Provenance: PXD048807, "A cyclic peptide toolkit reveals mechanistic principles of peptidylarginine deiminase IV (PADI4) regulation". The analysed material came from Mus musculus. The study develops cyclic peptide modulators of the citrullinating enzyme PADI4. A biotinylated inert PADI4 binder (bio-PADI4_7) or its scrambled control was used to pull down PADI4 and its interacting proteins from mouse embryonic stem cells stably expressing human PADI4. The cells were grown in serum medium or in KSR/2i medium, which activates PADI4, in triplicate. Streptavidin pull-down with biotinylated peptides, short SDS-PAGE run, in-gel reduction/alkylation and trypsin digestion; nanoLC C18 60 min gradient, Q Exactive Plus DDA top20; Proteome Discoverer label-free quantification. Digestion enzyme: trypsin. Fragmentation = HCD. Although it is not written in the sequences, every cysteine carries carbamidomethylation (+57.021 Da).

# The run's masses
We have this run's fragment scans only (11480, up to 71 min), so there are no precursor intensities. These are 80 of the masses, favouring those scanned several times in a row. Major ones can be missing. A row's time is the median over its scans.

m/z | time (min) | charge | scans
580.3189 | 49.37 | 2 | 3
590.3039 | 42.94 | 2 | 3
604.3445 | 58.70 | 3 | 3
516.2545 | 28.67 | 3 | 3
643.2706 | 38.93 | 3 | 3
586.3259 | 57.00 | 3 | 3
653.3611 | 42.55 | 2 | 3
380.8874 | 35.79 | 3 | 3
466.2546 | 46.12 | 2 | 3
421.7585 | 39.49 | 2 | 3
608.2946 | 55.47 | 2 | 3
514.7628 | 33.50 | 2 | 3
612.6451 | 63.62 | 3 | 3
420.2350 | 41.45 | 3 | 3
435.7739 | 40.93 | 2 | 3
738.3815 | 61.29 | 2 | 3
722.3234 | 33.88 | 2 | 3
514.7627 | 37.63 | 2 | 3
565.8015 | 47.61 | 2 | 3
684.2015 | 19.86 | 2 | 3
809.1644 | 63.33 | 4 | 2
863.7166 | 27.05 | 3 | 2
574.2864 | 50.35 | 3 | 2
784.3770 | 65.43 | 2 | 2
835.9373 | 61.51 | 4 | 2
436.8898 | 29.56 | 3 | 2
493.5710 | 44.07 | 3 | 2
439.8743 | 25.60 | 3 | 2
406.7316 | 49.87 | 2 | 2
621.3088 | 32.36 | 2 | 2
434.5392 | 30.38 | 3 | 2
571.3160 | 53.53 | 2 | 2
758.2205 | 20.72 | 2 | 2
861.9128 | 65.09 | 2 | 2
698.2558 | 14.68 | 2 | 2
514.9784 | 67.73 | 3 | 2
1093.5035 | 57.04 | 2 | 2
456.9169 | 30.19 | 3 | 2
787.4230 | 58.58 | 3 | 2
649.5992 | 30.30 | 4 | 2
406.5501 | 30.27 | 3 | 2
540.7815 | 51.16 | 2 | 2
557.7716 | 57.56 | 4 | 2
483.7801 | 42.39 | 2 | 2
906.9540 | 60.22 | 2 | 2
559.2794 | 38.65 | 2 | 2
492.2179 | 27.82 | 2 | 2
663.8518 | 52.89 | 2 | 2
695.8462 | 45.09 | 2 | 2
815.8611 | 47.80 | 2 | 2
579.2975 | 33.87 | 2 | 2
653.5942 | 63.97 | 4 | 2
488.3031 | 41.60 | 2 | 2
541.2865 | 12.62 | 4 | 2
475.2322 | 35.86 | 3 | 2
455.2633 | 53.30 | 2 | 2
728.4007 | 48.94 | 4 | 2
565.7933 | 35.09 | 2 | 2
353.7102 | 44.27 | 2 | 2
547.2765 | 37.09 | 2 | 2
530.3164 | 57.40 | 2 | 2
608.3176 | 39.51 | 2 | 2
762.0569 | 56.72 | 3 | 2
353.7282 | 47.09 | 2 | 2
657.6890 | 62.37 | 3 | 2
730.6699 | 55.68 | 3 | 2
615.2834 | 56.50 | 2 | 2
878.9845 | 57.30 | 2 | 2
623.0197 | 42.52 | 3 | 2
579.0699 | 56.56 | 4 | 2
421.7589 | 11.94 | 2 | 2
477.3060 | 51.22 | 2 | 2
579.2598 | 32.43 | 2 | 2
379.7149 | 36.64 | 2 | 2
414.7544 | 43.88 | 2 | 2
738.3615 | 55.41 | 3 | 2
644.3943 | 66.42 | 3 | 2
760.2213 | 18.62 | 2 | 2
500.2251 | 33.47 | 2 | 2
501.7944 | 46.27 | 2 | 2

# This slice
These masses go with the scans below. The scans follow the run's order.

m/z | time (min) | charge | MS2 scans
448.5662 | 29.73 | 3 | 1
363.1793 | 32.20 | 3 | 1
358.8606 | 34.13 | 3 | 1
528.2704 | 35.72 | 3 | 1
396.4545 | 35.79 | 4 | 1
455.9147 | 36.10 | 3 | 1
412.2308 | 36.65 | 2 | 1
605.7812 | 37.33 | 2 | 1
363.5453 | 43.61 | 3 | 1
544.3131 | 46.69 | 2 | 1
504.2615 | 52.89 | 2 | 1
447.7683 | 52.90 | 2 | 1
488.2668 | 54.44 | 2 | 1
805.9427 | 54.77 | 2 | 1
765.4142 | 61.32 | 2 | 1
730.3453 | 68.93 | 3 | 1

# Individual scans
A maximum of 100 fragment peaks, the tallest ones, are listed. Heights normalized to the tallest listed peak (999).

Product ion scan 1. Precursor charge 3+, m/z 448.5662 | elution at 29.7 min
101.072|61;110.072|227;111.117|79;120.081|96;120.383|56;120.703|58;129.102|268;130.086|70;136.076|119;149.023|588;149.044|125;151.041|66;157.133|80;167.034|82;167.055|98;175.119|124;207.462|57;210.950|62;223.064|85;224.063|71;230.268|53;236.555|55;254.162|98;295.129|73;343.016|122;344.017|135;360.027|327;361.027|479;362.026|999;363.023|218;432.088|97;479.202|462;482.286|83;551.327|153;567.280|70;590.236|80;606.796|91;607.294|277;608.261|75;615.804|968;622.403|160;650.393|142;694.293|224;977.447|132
First choice: IPRPSVSQGCSR
Confidence in the match: firm, 99%
Other contenders: -
Marked peaks: y1 (175.119); y4 (479.202); y6 (694.293); y9 (977.447); y10^2 (567.280); y11^2 (615.804); b5 (551.327); b6 (650.393); y5-NH3 (590.236); y5-H2O^2 (295.129); y11-H2O^2 (606.796); y11-NH3^2 (607.294); a6 (622.403); immonium Q (101.072)

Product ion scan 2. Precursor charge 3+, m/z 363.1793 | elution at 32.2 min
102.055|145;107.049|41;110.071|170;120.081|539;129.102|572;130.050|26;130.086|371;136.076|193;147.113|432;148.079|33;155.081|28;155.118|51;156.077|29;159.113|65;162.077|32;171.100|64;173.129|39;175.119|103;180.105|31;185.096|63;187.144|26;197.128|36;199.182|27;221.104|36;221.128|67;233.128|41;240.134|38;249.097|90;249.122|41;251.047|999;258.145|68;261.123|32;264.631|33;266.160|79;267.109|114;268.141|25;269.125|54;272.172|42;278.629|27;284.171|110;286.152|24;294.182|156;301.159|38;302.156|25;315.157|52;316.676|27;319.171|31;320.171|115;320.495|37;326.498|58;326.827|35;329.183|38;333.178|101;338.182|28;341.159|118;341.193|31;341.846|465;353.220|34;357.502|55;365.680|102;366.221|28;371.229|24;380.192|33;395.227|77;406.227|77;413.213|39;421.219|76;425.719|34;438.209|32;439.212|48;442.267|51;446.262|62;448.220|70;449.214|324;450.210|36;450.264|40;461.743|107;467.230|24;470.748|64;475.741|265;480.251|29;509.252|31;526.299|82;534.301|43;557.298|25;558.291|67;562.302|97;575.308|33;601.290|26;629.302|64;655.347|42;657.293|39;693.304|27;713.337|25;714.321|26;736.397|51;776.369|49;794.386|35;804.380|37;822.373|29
First choice: M[+15.9949]ERPYTFK
Confidence in the match: firm, 99%
Other contenders: -
Marked peaks: y1 (147.113); y2 (294.182); y3 (395.227); y4 (558.291); y5 (655.347); y6^2 (406.227); y7^2 (470.748); b5 (693.304); y1-H2O (129.102); y1-NH3 (130.086); y5-H2O^2 (319.171); y7-H2O^2 (461.743); b5-CH4SO (629.302); prec-CH4SO^3 (341.846); prec-NH3^3 (357.502); immonium E (102.055); immonium F (120.081); immonium Y (136.076)

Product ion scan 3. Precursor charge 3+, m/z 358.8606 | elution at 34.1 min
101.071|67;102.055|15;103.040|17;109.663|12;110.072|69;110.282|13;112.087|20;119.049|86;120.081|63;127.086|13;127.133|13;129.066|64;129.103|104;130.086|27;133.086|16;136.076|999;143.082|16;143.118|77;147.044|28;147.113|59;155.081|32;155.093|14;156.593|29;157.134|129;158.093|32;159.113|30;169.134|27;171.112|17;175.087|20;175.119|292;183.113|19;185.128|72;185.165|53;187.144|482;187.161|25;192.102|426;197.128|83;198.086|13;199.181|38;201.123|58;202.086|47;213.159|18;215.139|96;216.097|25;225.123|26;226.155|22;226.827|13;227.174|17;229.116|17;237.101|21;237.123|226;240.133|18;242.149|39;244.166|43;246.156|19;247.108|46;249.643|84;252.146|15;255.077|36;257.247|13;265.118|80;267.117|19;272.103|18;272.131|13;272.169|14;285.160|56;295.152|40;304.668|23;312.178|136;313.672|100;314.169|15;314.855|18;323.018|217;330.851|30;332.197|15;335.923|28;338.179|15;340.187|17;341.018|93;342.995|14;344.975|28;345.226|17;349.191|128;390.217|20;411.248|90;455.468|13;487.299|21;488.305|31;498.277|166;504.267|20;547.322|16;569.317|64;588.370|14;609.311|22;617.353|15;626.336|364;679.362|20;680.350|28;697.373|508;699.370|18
First choice: YTIAGASVHR
Confidence in the match: firm, 99%
Other contenders: -
Marked peaks: y1 (175.119); y2 (312.178); y2^2 (156.593); y3 (411.248); y4 (498.277); y4^2 (249.643); y5 (569.317); y5^2 (285.160); y6 (626.336); y6^2 (313.672); y7 (697.373); y7^2 (349.191); b2 (265.118); y1-NH3 (158.093); y2-NH3 (295.152); y6-NH3 (609.311); y6-H2O^2 (304.668); y7-H2O (679.362); y7-NH3 (680.350); y7-H2O^2 (340.187); b2-H2O (247.108); a2 (237.123); AG-CO internal (101.071); AG internal (129.066); IA-CO internal (157.134); IA internal (185.128); TI-CO internal (187.144); TI-H2O internal (197.128); GAS-H2O internal (198.086); TI internal (215.139); GAS internal (216.097); IAG internal (242.149); immonium H (110.072); immonium R-NH3 (112.087); immonium Y (136.076)

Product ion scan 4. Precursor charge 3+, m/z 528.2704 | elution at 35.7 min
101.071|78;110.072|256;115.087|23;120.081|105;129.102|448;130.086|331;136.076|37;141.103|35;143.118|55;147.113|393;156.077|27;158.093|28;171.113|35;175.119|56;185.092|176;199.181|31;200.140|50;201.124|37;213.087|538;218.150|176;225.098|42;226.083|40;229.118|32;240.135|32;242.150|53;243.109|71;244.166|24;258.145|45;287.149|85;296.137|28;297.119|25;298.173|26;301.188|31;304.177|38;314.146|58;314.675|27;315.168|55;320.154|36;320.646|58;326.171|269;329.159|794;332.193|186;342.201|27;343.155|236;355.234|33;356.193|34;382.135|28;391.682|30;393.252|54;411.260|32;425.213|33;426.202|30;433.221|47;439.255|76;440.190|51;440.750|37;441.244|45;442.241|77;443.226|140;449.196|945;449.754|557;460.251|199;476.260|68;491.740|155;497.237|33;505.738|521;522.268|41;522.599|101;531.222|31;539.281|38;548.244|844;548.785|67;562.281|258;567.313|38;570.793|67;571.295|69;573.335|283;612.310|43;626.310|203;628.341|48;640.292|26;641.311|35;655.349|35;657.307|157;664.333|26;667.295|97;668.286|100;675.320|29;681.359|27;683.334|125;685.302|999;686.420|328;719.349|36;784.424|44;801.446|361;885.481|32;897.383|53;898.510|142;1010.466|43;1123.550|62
First choice: FREDHPDLIQNAK
Confidence in the match: firm, 99%
Other contenders: -
Marked peaks: y1 (147.113); y2 (218.150); y3 (332.193); y4 (460.251); y5 (573.335); y6 (686.420); y7 (801.446); y8^2 (449.754); b2 (304.177); b3 (433.221); b4 (548.244); b5 (685.302); b5^2 (343.155); b6^2 (391.682); b7 (897.383); b7^2 (449.196); b8 (1010.466); b8^2 (505.738); b9 (1123.550); b9^2 (562.281); b10^2 (626.310); b11^2 (683.334); y1-H2O (129.102); y1-NH3 (130.086); y2-H2O (200.140); y2-NH3 (201.124); y3-NH3 (315.168); y4-H2O (442.241); y4-NH3 (443.226); y7-NH3 (784.424); y8-H2O^2 (440.750); y8-NH3^2 (441.244); b2-NH3 (287.149); b4-NH3 (531.222); b5-H2O (667.295); b7-H2O^2 (440.190); a5 (657.307); prec-H2O^3 (522.268); prec-NH3^3 (522.599); PD-CO internal (185.092); PD internal (213.087); DL internal (229.118); IQ internal (242.150); QN internal (243.109); QNA internal (314.146); PDL internal (326.171); DLI internal (342.201); LIQ internal (355.234); IQN internal (356.193); EDH internal (382.135); PDLI internal (439.255); PDLIQ internal (567.313); PDLIQN internal (681.359); immonium Q (101.071); immonium H (110.072); immonium F (120.081)

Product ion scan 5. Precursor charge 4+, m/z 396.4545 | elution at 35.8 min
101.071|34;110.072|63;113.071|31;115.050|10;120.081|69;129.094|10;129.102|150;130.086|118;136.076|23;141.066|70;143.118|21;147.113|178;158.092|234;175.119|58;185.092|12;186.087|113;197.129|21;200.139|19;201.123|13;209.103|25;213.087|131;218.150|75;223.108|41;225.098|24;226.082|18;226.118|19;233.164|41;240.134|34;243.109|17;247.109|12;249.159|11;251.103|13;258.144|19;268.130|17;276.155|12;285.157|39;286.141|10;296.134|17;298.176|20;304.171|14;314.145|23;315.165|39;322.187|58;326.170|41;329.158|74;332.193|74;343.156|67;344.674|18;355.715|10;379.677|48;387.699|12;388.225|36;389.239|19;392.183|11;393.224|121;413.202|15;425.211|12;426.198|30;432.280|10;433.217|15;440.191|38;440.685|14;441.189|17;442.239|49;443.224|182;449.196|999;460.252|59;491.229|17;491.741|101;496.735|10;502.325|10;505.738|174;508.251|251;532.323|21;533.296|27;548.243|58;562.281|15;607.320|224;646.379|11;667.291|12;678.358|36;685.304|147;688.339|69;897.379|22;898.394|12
Same neutral mass as scan 4, at another charge and at about the same time. The peaks in common include scan 4's b7, b7^2, b8^2, b9^2, y1, y2, y3 and y4.
First choice: FREDHPDLIQNAK
Confidence in the match: firm, 99%
Other contenders: -
Marked peaks: y1 (147.113); y2 (218.150); y3 (332.193); y4 (460.252); b3 (433.217); b4 (548.243); b5 (685.304); b5^2 (343.156); b7 (897.379); b7^2 (449.196); b8^2 (505.738); b9^2 (562.281); y1-H2O (129.102); y1-NH3 (130.086); y2-H2O (200.139); y2-NH3 (201.123); y3-NH3 (315.165); y4-H2O (442.239); y4-NH3 (443.224); b5-H2O (667.291); b7-H2O^2 (440.191); b7-NH3^2 (440.685); b8-H2O^2 (496.735); NA-CO internal (158.092); PD-CO internal (185.092); NA internal (186.087); PD internal (213.087); QN internal (243.109); QNA internal (314.145); PDL internal (326.170); immonium Q (101.071); immonium H (110.072); immonium F (120.081)

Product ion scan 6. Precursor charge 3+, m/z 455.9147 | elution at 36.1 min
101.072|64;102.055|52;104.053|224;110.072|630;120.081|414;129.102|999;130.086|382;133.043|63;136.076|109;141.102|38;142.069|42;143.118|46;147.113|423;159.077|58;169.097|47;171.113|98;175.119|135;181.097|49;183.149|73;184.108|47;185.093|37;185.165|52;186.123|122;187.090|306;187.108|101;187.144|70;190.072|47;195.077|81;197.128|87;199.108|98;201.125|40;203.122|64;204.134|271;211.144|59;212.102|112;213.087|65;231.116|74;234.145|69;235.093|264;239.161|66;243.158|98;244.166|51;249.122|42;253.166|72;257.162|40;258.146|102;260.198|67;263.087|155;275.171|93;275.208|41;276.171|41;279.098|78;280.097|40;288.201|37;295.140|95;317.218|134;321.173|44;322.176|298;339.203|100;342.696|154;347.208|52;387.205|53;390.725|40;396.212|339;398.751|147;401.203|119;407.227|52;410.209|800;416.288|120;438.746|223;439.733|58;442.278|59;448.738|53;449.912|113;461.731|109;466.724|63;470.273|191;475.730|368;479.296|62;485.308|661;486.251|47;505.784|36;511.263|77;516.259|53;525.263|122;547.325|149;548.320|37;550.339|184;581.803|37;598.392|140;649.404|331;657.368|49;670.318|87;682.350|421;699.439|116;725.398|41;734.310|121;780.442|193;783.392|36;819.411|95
First choice: LRAEPDHMVLGK
Confidence in the match: firm, 99%
Other contenders: -
Marked peaks: y1 (147.113); y2 (204.134); y3 (317.218); y4 (416.288); y5 (547.325); y6^2 (342.696); y8^2 (448.738); b4 (470.273); b6 (682.350); b7 (819.411); b7^2 (410.209); b8^2 (475.730); b9^2 (525.263); b10^2 (581.803); y1-H2O (129.102); y1-NH3 (130.086); y2-H2O (186.123); y2-NH3 (187.108); y8-H2O^2 (439.733); b2-NH3 (253.166); b7-H2O^2 (401.203); b8-H2O^2 (466.724); b9-H2O^2 (516.259); a4 (442.278); prec-H2O^3 (449.912); immonium E (102.055); immonium M (104.053); immonium H (110.072)

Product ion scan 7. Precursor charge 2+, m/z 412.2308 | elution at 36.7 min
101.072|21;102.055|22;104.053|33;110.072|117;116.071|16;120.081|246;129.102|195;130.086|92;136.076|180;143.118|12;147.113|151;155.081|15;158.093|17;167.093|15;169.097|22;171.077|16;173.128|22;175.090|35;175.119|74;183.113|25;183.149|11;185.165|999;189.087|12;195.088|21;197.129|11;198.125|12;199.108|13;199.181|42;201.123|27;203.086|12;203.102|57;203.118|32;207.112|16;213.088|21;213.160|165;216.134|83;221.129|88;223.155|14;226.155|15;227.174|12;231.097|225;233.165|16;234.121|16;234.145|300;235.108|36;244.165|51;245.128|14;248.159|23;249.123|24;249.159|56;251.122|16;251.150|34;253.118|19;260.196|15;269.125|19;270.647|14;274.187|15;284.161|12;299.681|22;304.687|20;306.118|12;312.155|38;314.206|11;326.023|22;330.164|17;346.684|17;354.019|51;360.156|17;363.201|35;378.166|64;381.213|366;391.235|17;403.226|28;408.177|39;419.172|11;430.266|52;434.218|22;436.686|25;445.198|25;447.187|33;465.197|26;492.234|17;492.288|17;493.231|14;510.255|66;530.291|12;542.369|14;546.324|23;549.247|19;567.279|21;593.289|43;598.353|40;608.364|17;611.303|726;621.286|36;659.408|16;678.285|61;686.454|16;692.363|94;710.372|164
First choice: LVTEFSK
Confidence in the match: firm, 99%
Other contenders: -
Marked peaks: y1 (147.113); y2 (234.145); y3 (381.213); y4 (510.255); y5 (611.303); y6 (710.372); b2 (213.160); b3 (314.206); y1-H2O (129.102); y1-NH3 (130.086); y2-H2O (216.134); y3-H2O (363.201); y4-NH3 (493.231); y5-H2O (593.289); y6-H2O (692.363); y6-H2O^2 (346.684); a2 (185.165); prec-H2O^2 (403.226); VT-CO internal (173.128); VT-H2O internal (183.113); VT internal (201.123); TE-CO internal (203.102); FS-CO internal (207.112); TE-H2O internal (213.088); TE internal (231.097); FS internal (235.108); VTE-H2O internal (312.155); VTE internal (330.164); TEF-H2O internal (360.156); TEF internal (378.166); TEFS internal (465.197); immonium E (102.055); immonium F (120.081)

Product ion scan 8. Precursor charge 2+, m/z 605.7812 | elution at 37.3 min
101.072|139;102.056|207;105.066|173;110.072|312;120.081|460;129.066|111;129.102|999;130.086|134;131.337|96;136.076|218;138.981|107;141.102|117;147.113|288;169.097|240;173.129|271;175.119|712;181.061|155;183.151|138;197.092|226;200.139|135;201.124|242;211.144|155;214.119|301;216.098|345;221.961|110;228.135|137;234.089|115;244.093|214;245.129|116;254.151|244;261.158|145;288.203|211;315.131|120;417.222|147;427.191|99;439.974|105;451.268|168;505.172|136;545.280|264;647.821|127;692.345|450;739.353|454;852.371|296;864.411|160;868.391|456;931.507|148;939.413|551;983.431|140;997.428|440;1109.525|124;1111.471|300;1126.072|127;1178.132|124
First choice: VNEECQYLR
Confidence in the match: firm, 99%
Other contenders: -
Marked peaks: y1 (175.119); y2 (288.203); y3 (451.268); y5 (739.353); y6 (868.391); y7 (997.428); y8 (1111.471); b2 (214.119); b2-NH3 (197.092); immonium Q (101.072); immonium E (102.056); immonium Y (136.076)

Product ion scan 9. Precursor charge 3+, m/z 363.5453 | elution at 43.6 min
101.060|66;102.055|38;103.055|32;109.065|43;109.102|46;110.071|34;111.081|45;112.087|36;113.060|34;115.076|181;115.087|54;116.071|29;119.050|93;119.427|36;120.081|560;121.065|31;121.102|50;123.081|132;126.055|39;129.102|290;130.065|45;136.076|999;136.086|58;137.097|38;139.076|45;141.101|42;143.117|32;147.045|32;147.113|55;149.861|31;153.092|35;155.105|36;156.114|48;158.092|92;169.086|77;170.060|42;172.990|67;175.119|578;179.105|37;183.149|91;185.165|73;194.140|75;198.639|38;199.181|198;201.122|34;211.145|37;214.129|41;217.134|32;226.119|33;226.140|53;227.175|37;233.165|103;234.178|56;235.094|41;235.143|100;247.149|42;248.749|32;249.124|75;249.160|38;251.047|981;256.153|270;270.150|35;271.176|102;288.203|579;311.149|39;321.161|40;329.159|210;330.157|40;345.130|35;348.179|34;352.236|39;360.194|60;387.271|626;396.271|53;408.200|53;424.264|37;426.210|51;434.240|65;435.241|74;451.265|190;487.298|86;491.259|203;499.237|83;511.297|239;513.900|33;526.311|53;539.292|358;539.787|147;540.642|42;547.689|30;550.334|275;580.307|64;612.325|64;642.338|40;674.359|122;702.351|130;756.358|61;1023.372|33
First choice: DGRPLYVLR
Confidence in the match: firm, 99%
Other contenders: -
Marked peaks: y1 (175.119); y2 (288.203); y3 (387.271); y3^2 (194.140); y4 (550.334); y8^2 (487.298); b3 (329.159); b4 (426.210); b5 (539.292); b5^2 (270.150); b6 (702.351); y1-NH3 (158.092); y2-NH3 (271.176); b3-H2O (311.149); b4-H2O (408.200); a5 (511.297); a6 (674.359); GRPL internal (424.264); immonium R-NH3 (112.087); immonium Y (136.076)

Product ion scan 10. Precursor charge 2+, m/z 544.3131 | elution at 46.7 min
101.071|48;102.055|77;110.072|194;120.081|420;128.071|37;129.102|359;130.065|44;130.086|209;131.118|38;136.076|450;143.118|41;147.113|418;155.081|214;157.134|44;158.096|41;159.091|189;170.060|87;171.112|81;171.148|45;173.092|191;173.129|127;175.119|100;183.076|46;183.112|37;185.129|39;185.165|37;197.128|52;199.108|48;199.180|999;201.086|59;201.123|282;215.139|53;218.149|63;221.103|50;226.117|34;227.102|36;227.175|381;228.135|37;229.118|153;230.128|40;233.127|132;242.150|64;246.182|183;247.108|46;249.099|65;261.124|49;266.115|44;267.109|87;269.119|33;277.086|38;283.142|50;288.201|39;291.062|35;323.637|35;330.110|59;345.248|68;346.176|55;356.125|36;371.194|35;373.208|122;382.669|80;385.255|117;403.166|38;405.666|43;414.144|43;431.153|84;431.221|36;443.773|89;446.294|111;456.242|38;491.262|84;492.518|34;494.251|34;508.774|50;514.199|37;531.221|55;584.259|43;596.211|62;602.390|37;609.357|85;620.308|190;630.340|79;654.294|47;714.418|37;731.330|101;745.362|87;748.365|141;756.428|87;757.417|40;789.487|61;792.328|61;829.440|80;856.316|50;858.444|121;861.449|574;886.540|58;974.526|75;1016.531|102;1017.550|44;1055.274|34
First choice: LILQECLAK
Confidence in the match: firm, 99%
Other contenders: -
Marked peaks: y1 (147.113); y2 (218.149); y4 (491.262); y5 (620.308); y6 (748.365); y7 (861.449); y7^2 (431.221); y8 (974.526); b2 (227.175); y1-H2O (129.102); y1-NH3 (130.086); y2-NH3 (201.123); y6-NH3 (731.330); a2 (199.180); LQE internal (371.194); ECL internal (403.166); LQEC internal (531.221); immonium Q (101.071); immonium E (102.055)
Apparently also in the isolation window: VELDNMPLR (2+), giving y1 (175.119); b2 (229.118); y2 (288.201); y3 (385.255); y5 (630.340); y6 (745.362); y7 (858.444)

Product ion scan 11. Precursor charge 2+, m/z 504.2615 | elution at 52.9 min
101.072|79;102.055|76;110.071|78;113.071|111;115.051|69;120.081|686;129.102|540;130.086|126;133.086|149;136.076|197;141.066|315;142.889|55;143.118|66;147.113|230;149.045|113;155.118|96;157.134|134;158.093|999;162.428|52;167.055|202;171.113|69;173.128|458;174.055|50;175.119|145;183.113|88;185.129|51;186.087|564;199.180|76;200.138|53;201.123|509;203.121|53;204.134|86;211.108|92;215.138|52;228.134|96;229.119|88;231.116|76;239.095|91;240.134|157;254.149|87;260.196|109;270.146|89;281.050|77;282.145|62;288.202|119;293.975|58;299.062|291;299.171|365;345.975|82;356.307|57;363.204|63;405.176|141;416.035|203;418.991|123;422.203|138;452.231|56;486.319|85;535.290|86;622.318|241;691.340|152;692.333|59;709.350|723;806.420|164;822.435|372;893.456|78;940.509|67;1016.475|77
First choice: NALSSLW[+31.9898]GK
Confidence in the match: good, 90%
Other contenders: -
Marked peaks: y1 (147.113); y2 (204.134); y3 (422.203); y4 (535.290); y5 (622.318); y6 (709.350); y7 (822.435); b2 (186.087); b3 (299.171); y1-H2O (129.102); y1-NH3 (130.086); y3-NH3 (405.176); y6-H2O (691.340); b3-NH3 (282.145); a2 (158.093)

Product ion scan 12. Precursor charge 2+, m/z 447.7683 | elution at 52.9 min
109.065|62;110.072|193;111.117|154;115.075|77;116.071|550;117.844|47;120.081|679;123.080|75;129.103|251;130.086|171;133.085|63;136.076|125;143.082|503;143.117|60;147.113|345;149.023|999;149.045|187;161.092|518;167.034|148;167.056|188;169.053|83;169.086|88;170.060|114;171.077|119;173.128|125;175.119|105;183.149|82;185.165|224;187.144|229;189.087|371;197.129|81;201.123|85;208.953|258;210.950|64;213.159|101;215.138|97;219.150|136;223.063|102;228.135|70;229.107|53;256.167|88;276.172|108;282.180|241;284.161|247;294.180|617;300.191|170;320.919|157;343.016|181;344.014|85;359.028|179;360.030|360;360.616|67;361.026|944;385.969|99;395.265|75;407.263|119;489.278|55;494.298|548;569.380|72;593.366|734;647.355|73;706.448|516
First choice: STIVSIFK
Confidence in the match: firm, 99%
Other contenders: -
Marked peaks: y1 (147.113); y2 (294.180); y3 (407.263); y4 (494.298); y5 (593.366); y6 (706.448); b2 (189.087); y1-H2O (129.103); y1-NH3 (130.086); y2-H2O (276.172); b2-H2O (171.077); b3-H2O (284.161); a2 (161.092); IVS-H2O internal (282.180); IVS internal (300.191); immonium F (120.081)

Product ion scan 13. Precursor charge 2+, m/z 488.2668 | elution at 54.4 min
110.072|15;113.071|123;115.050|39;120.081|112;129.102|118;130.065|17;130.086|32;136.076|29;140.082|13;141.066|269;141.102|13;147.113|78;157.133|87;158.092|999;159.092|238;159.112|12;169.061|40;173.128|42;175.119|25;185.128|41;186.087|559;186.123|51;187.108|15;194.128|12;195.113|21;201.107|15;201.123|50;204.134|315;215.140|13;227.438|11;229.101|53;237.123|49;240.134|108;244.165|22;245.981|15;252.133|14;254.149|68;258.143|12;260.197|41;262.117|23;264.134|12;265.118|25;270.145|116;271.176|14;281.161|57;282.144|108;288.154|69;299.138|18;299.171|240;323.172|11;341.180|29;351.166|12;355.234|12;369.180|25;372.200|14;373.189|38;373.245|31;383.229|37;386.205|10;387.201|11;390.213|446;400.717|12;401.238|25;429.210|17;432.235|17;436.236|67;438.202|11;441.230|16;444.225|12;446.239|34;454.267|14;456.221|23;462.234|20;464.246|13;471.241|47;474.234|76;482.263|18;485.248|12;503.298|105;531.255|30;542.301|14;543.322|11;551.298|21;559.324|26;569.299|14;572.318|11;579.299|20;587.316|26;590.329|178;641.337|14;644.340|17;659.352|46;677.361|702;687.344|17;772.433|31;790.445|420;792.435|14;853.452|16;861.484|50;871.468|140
Compared with scan 11, this peptide measures about 31.99 Da lighter. The peaks in common include that scan's b2, b3, y1 and y2. Shifted by that mass: that scan's y3 to 390.213, y4 to 503.298, y5 to 590.329, y6 to 677.361, y7 to 790.445.
First choice: NALSSLWGK
Confidence in the match: firm, 99%
Other contenders: -
Marked peaks: y1 (147.113); y2 (204.134); y3 (390.213); y4 (503.298); y5 (590.329); y6 (677.361); y7 (790.445); y8 (861.484); b2 (186.087); b3 (299.171); b4 (386.205); y1-H2O (129.102); y1-NH3 (130.086); y2-H2O (186.123); y2-NH3 (187.108); y3-H2O (372.200); y3-NH3 (373.189); y5-H2O (572.318); y6-H2O (659.352); y7-H2O (772.433); b2-NH3 (169.061); b3-H2O (281.161); b3-NH3 (282.144); b4-NH3 (369.180); b6-NH3 (569.299); a2 (158.092); a3 (271.176); AL-CO internal (157.133); LS-CO internal (173.128); AL internal (185.128); LS internal (201.123); LSS-H2O internal (270.145); LSS internal (288.154); SLW internal (387.201); LSSL internal (401.238); SLWG internal (444.225); SSLW internal (474.234); immonium W (159.092)

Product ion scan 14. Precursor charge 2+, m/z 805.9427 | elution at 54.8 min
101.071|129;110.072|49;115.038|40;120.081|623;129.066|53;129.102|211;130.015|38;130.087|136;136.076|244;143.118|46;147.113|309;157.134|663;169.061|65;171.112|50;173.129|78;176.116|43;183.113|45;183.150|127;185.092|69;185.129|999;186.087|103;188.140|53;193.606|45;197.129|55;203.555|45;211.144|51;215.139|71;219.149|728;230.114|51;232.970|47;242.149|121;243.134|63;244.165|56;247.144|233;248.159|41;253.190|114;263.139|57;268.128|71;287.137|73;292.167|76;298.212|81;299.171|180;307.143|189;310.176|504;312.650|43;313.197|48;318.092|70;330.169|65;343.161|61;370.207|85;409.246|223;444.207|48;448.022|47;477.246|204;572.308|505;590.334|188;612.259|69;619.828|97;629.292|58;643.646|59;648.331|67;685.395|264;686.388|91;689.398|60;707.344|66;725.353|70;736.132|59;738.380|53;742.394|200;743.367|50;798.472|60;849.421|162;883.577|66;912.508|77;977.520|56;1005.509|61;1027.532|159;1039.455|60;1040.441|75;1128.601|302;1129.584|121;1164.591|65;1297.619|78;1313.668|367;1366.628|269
First choice: IAIGQTDNIIYVYK
Confidence in the match: firm, 99%
Other contenders: -
Marked peaks: y1 (147.113); y2 (310.176); y3 (409.246); y4 (572.308); y5 (685.395); y6 (798.472); y7 (912.508); y8 (1027.532); y9 (1128.601); y11 (1313.668); b2 (185.129); b3 (298.212); y1-H2O (129.102); y1-NH3 (130.087); y2-H2O (292.167); y10-H2O^2 (619.828); y11-H2O^2 (648.331); a2 (157.134); IG-CO internal (143.118); IG internal (171.112); GQ internal (186.087); QT internal (230.114); AIG internal (242.149); YV internal (263.139); GQT internal (287.137); IGQ internal (299.171); DNI internal (343.161); AIGQ internal (370.207); TDNI internal (444.207); immonium Q (101.071); immonium Y (136.076)

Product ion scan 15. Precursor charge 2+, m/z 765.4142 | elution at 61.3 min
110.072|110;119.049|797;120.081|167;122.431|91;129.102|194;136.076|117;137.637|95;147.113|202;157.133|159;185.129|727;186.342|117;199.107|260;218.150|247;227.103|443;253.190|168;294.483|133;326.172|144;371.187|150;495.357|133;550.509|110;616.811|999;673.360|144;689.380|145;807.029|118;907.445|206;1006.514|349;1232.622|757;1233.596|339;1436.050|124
First choice: LAIPEVW[+31.9898]ASLAEAK
Confidence in the match: good, 90%
Other contenders: -
Marked peaks: y1 (147.113); y2 (218.150); y7 (689.380); y8 (907.445); y9 (1006.514); y11 (1232.622); y11^2 (616.811); y12^2 (673.360); b2 (185.129); y1-H2O (129.102); a2 (157.133); PE-CO internal (199.107); PE internal (227.103); PEV internal (326.172)

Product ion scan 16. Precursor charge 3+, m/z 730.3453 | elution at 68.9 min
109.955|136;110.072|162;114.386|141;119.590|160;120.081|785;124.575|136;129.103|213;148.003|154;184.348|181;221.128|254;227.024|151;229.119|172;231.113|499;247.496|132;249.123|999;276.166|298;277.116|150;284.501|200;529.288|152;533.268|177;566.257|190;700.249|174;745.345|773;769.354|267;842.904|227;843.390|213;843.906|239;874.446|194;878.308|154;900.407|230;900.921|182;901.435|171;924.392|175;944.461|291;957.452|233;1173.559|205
First choice: EFLDFFW[+31.9898]DIAKPDQETR
Confidence in the match: good, 85%
Other contenders: something else - speculative, 15%
Marked peaks: y2 (276.166); y4 (533.268); y6 (745.345); y8 (944.461); y9^2 (529.288); y12^2 (769.354); y13^2 (842.904); y14^2 (900.407); b2 (277.116); a2 (249.123); LD internal (229.119); immonium F (120.081)

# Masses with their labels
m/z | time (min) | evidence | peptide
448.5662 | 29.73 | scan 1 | IPRPSVSQGCSR
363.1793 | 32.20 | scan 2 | M[+15.9949]ERPYTFK
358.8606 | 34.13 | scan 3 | YTIAGASVHR
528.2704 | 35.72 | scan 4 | FREDHPDLIQNAK
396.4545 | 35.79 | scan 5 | FREDHPDLIQNAK
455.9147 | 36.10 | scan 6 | LRAEPDHMVLGK
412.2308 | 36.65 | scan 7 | LVTEFSK
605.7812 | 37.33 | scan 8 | VNEECQYLR
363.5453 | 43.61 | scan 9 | DGRPLYVLR
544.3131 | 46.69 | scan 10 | LILQECLAK
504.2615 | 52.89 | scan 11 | NALSSLW[+31.9898]GK
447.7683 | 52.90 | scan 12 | STIVSIFK
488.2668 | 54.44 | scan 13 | NALSSLWGK
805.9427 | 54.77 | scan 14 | IAIGQTDNIIYVYK
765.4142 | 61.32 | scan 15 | LAIPEVW[+31.9898]ASLAEAK
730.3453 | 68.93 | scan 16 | EFLDFFW[+31.9898]DIAKPDQETR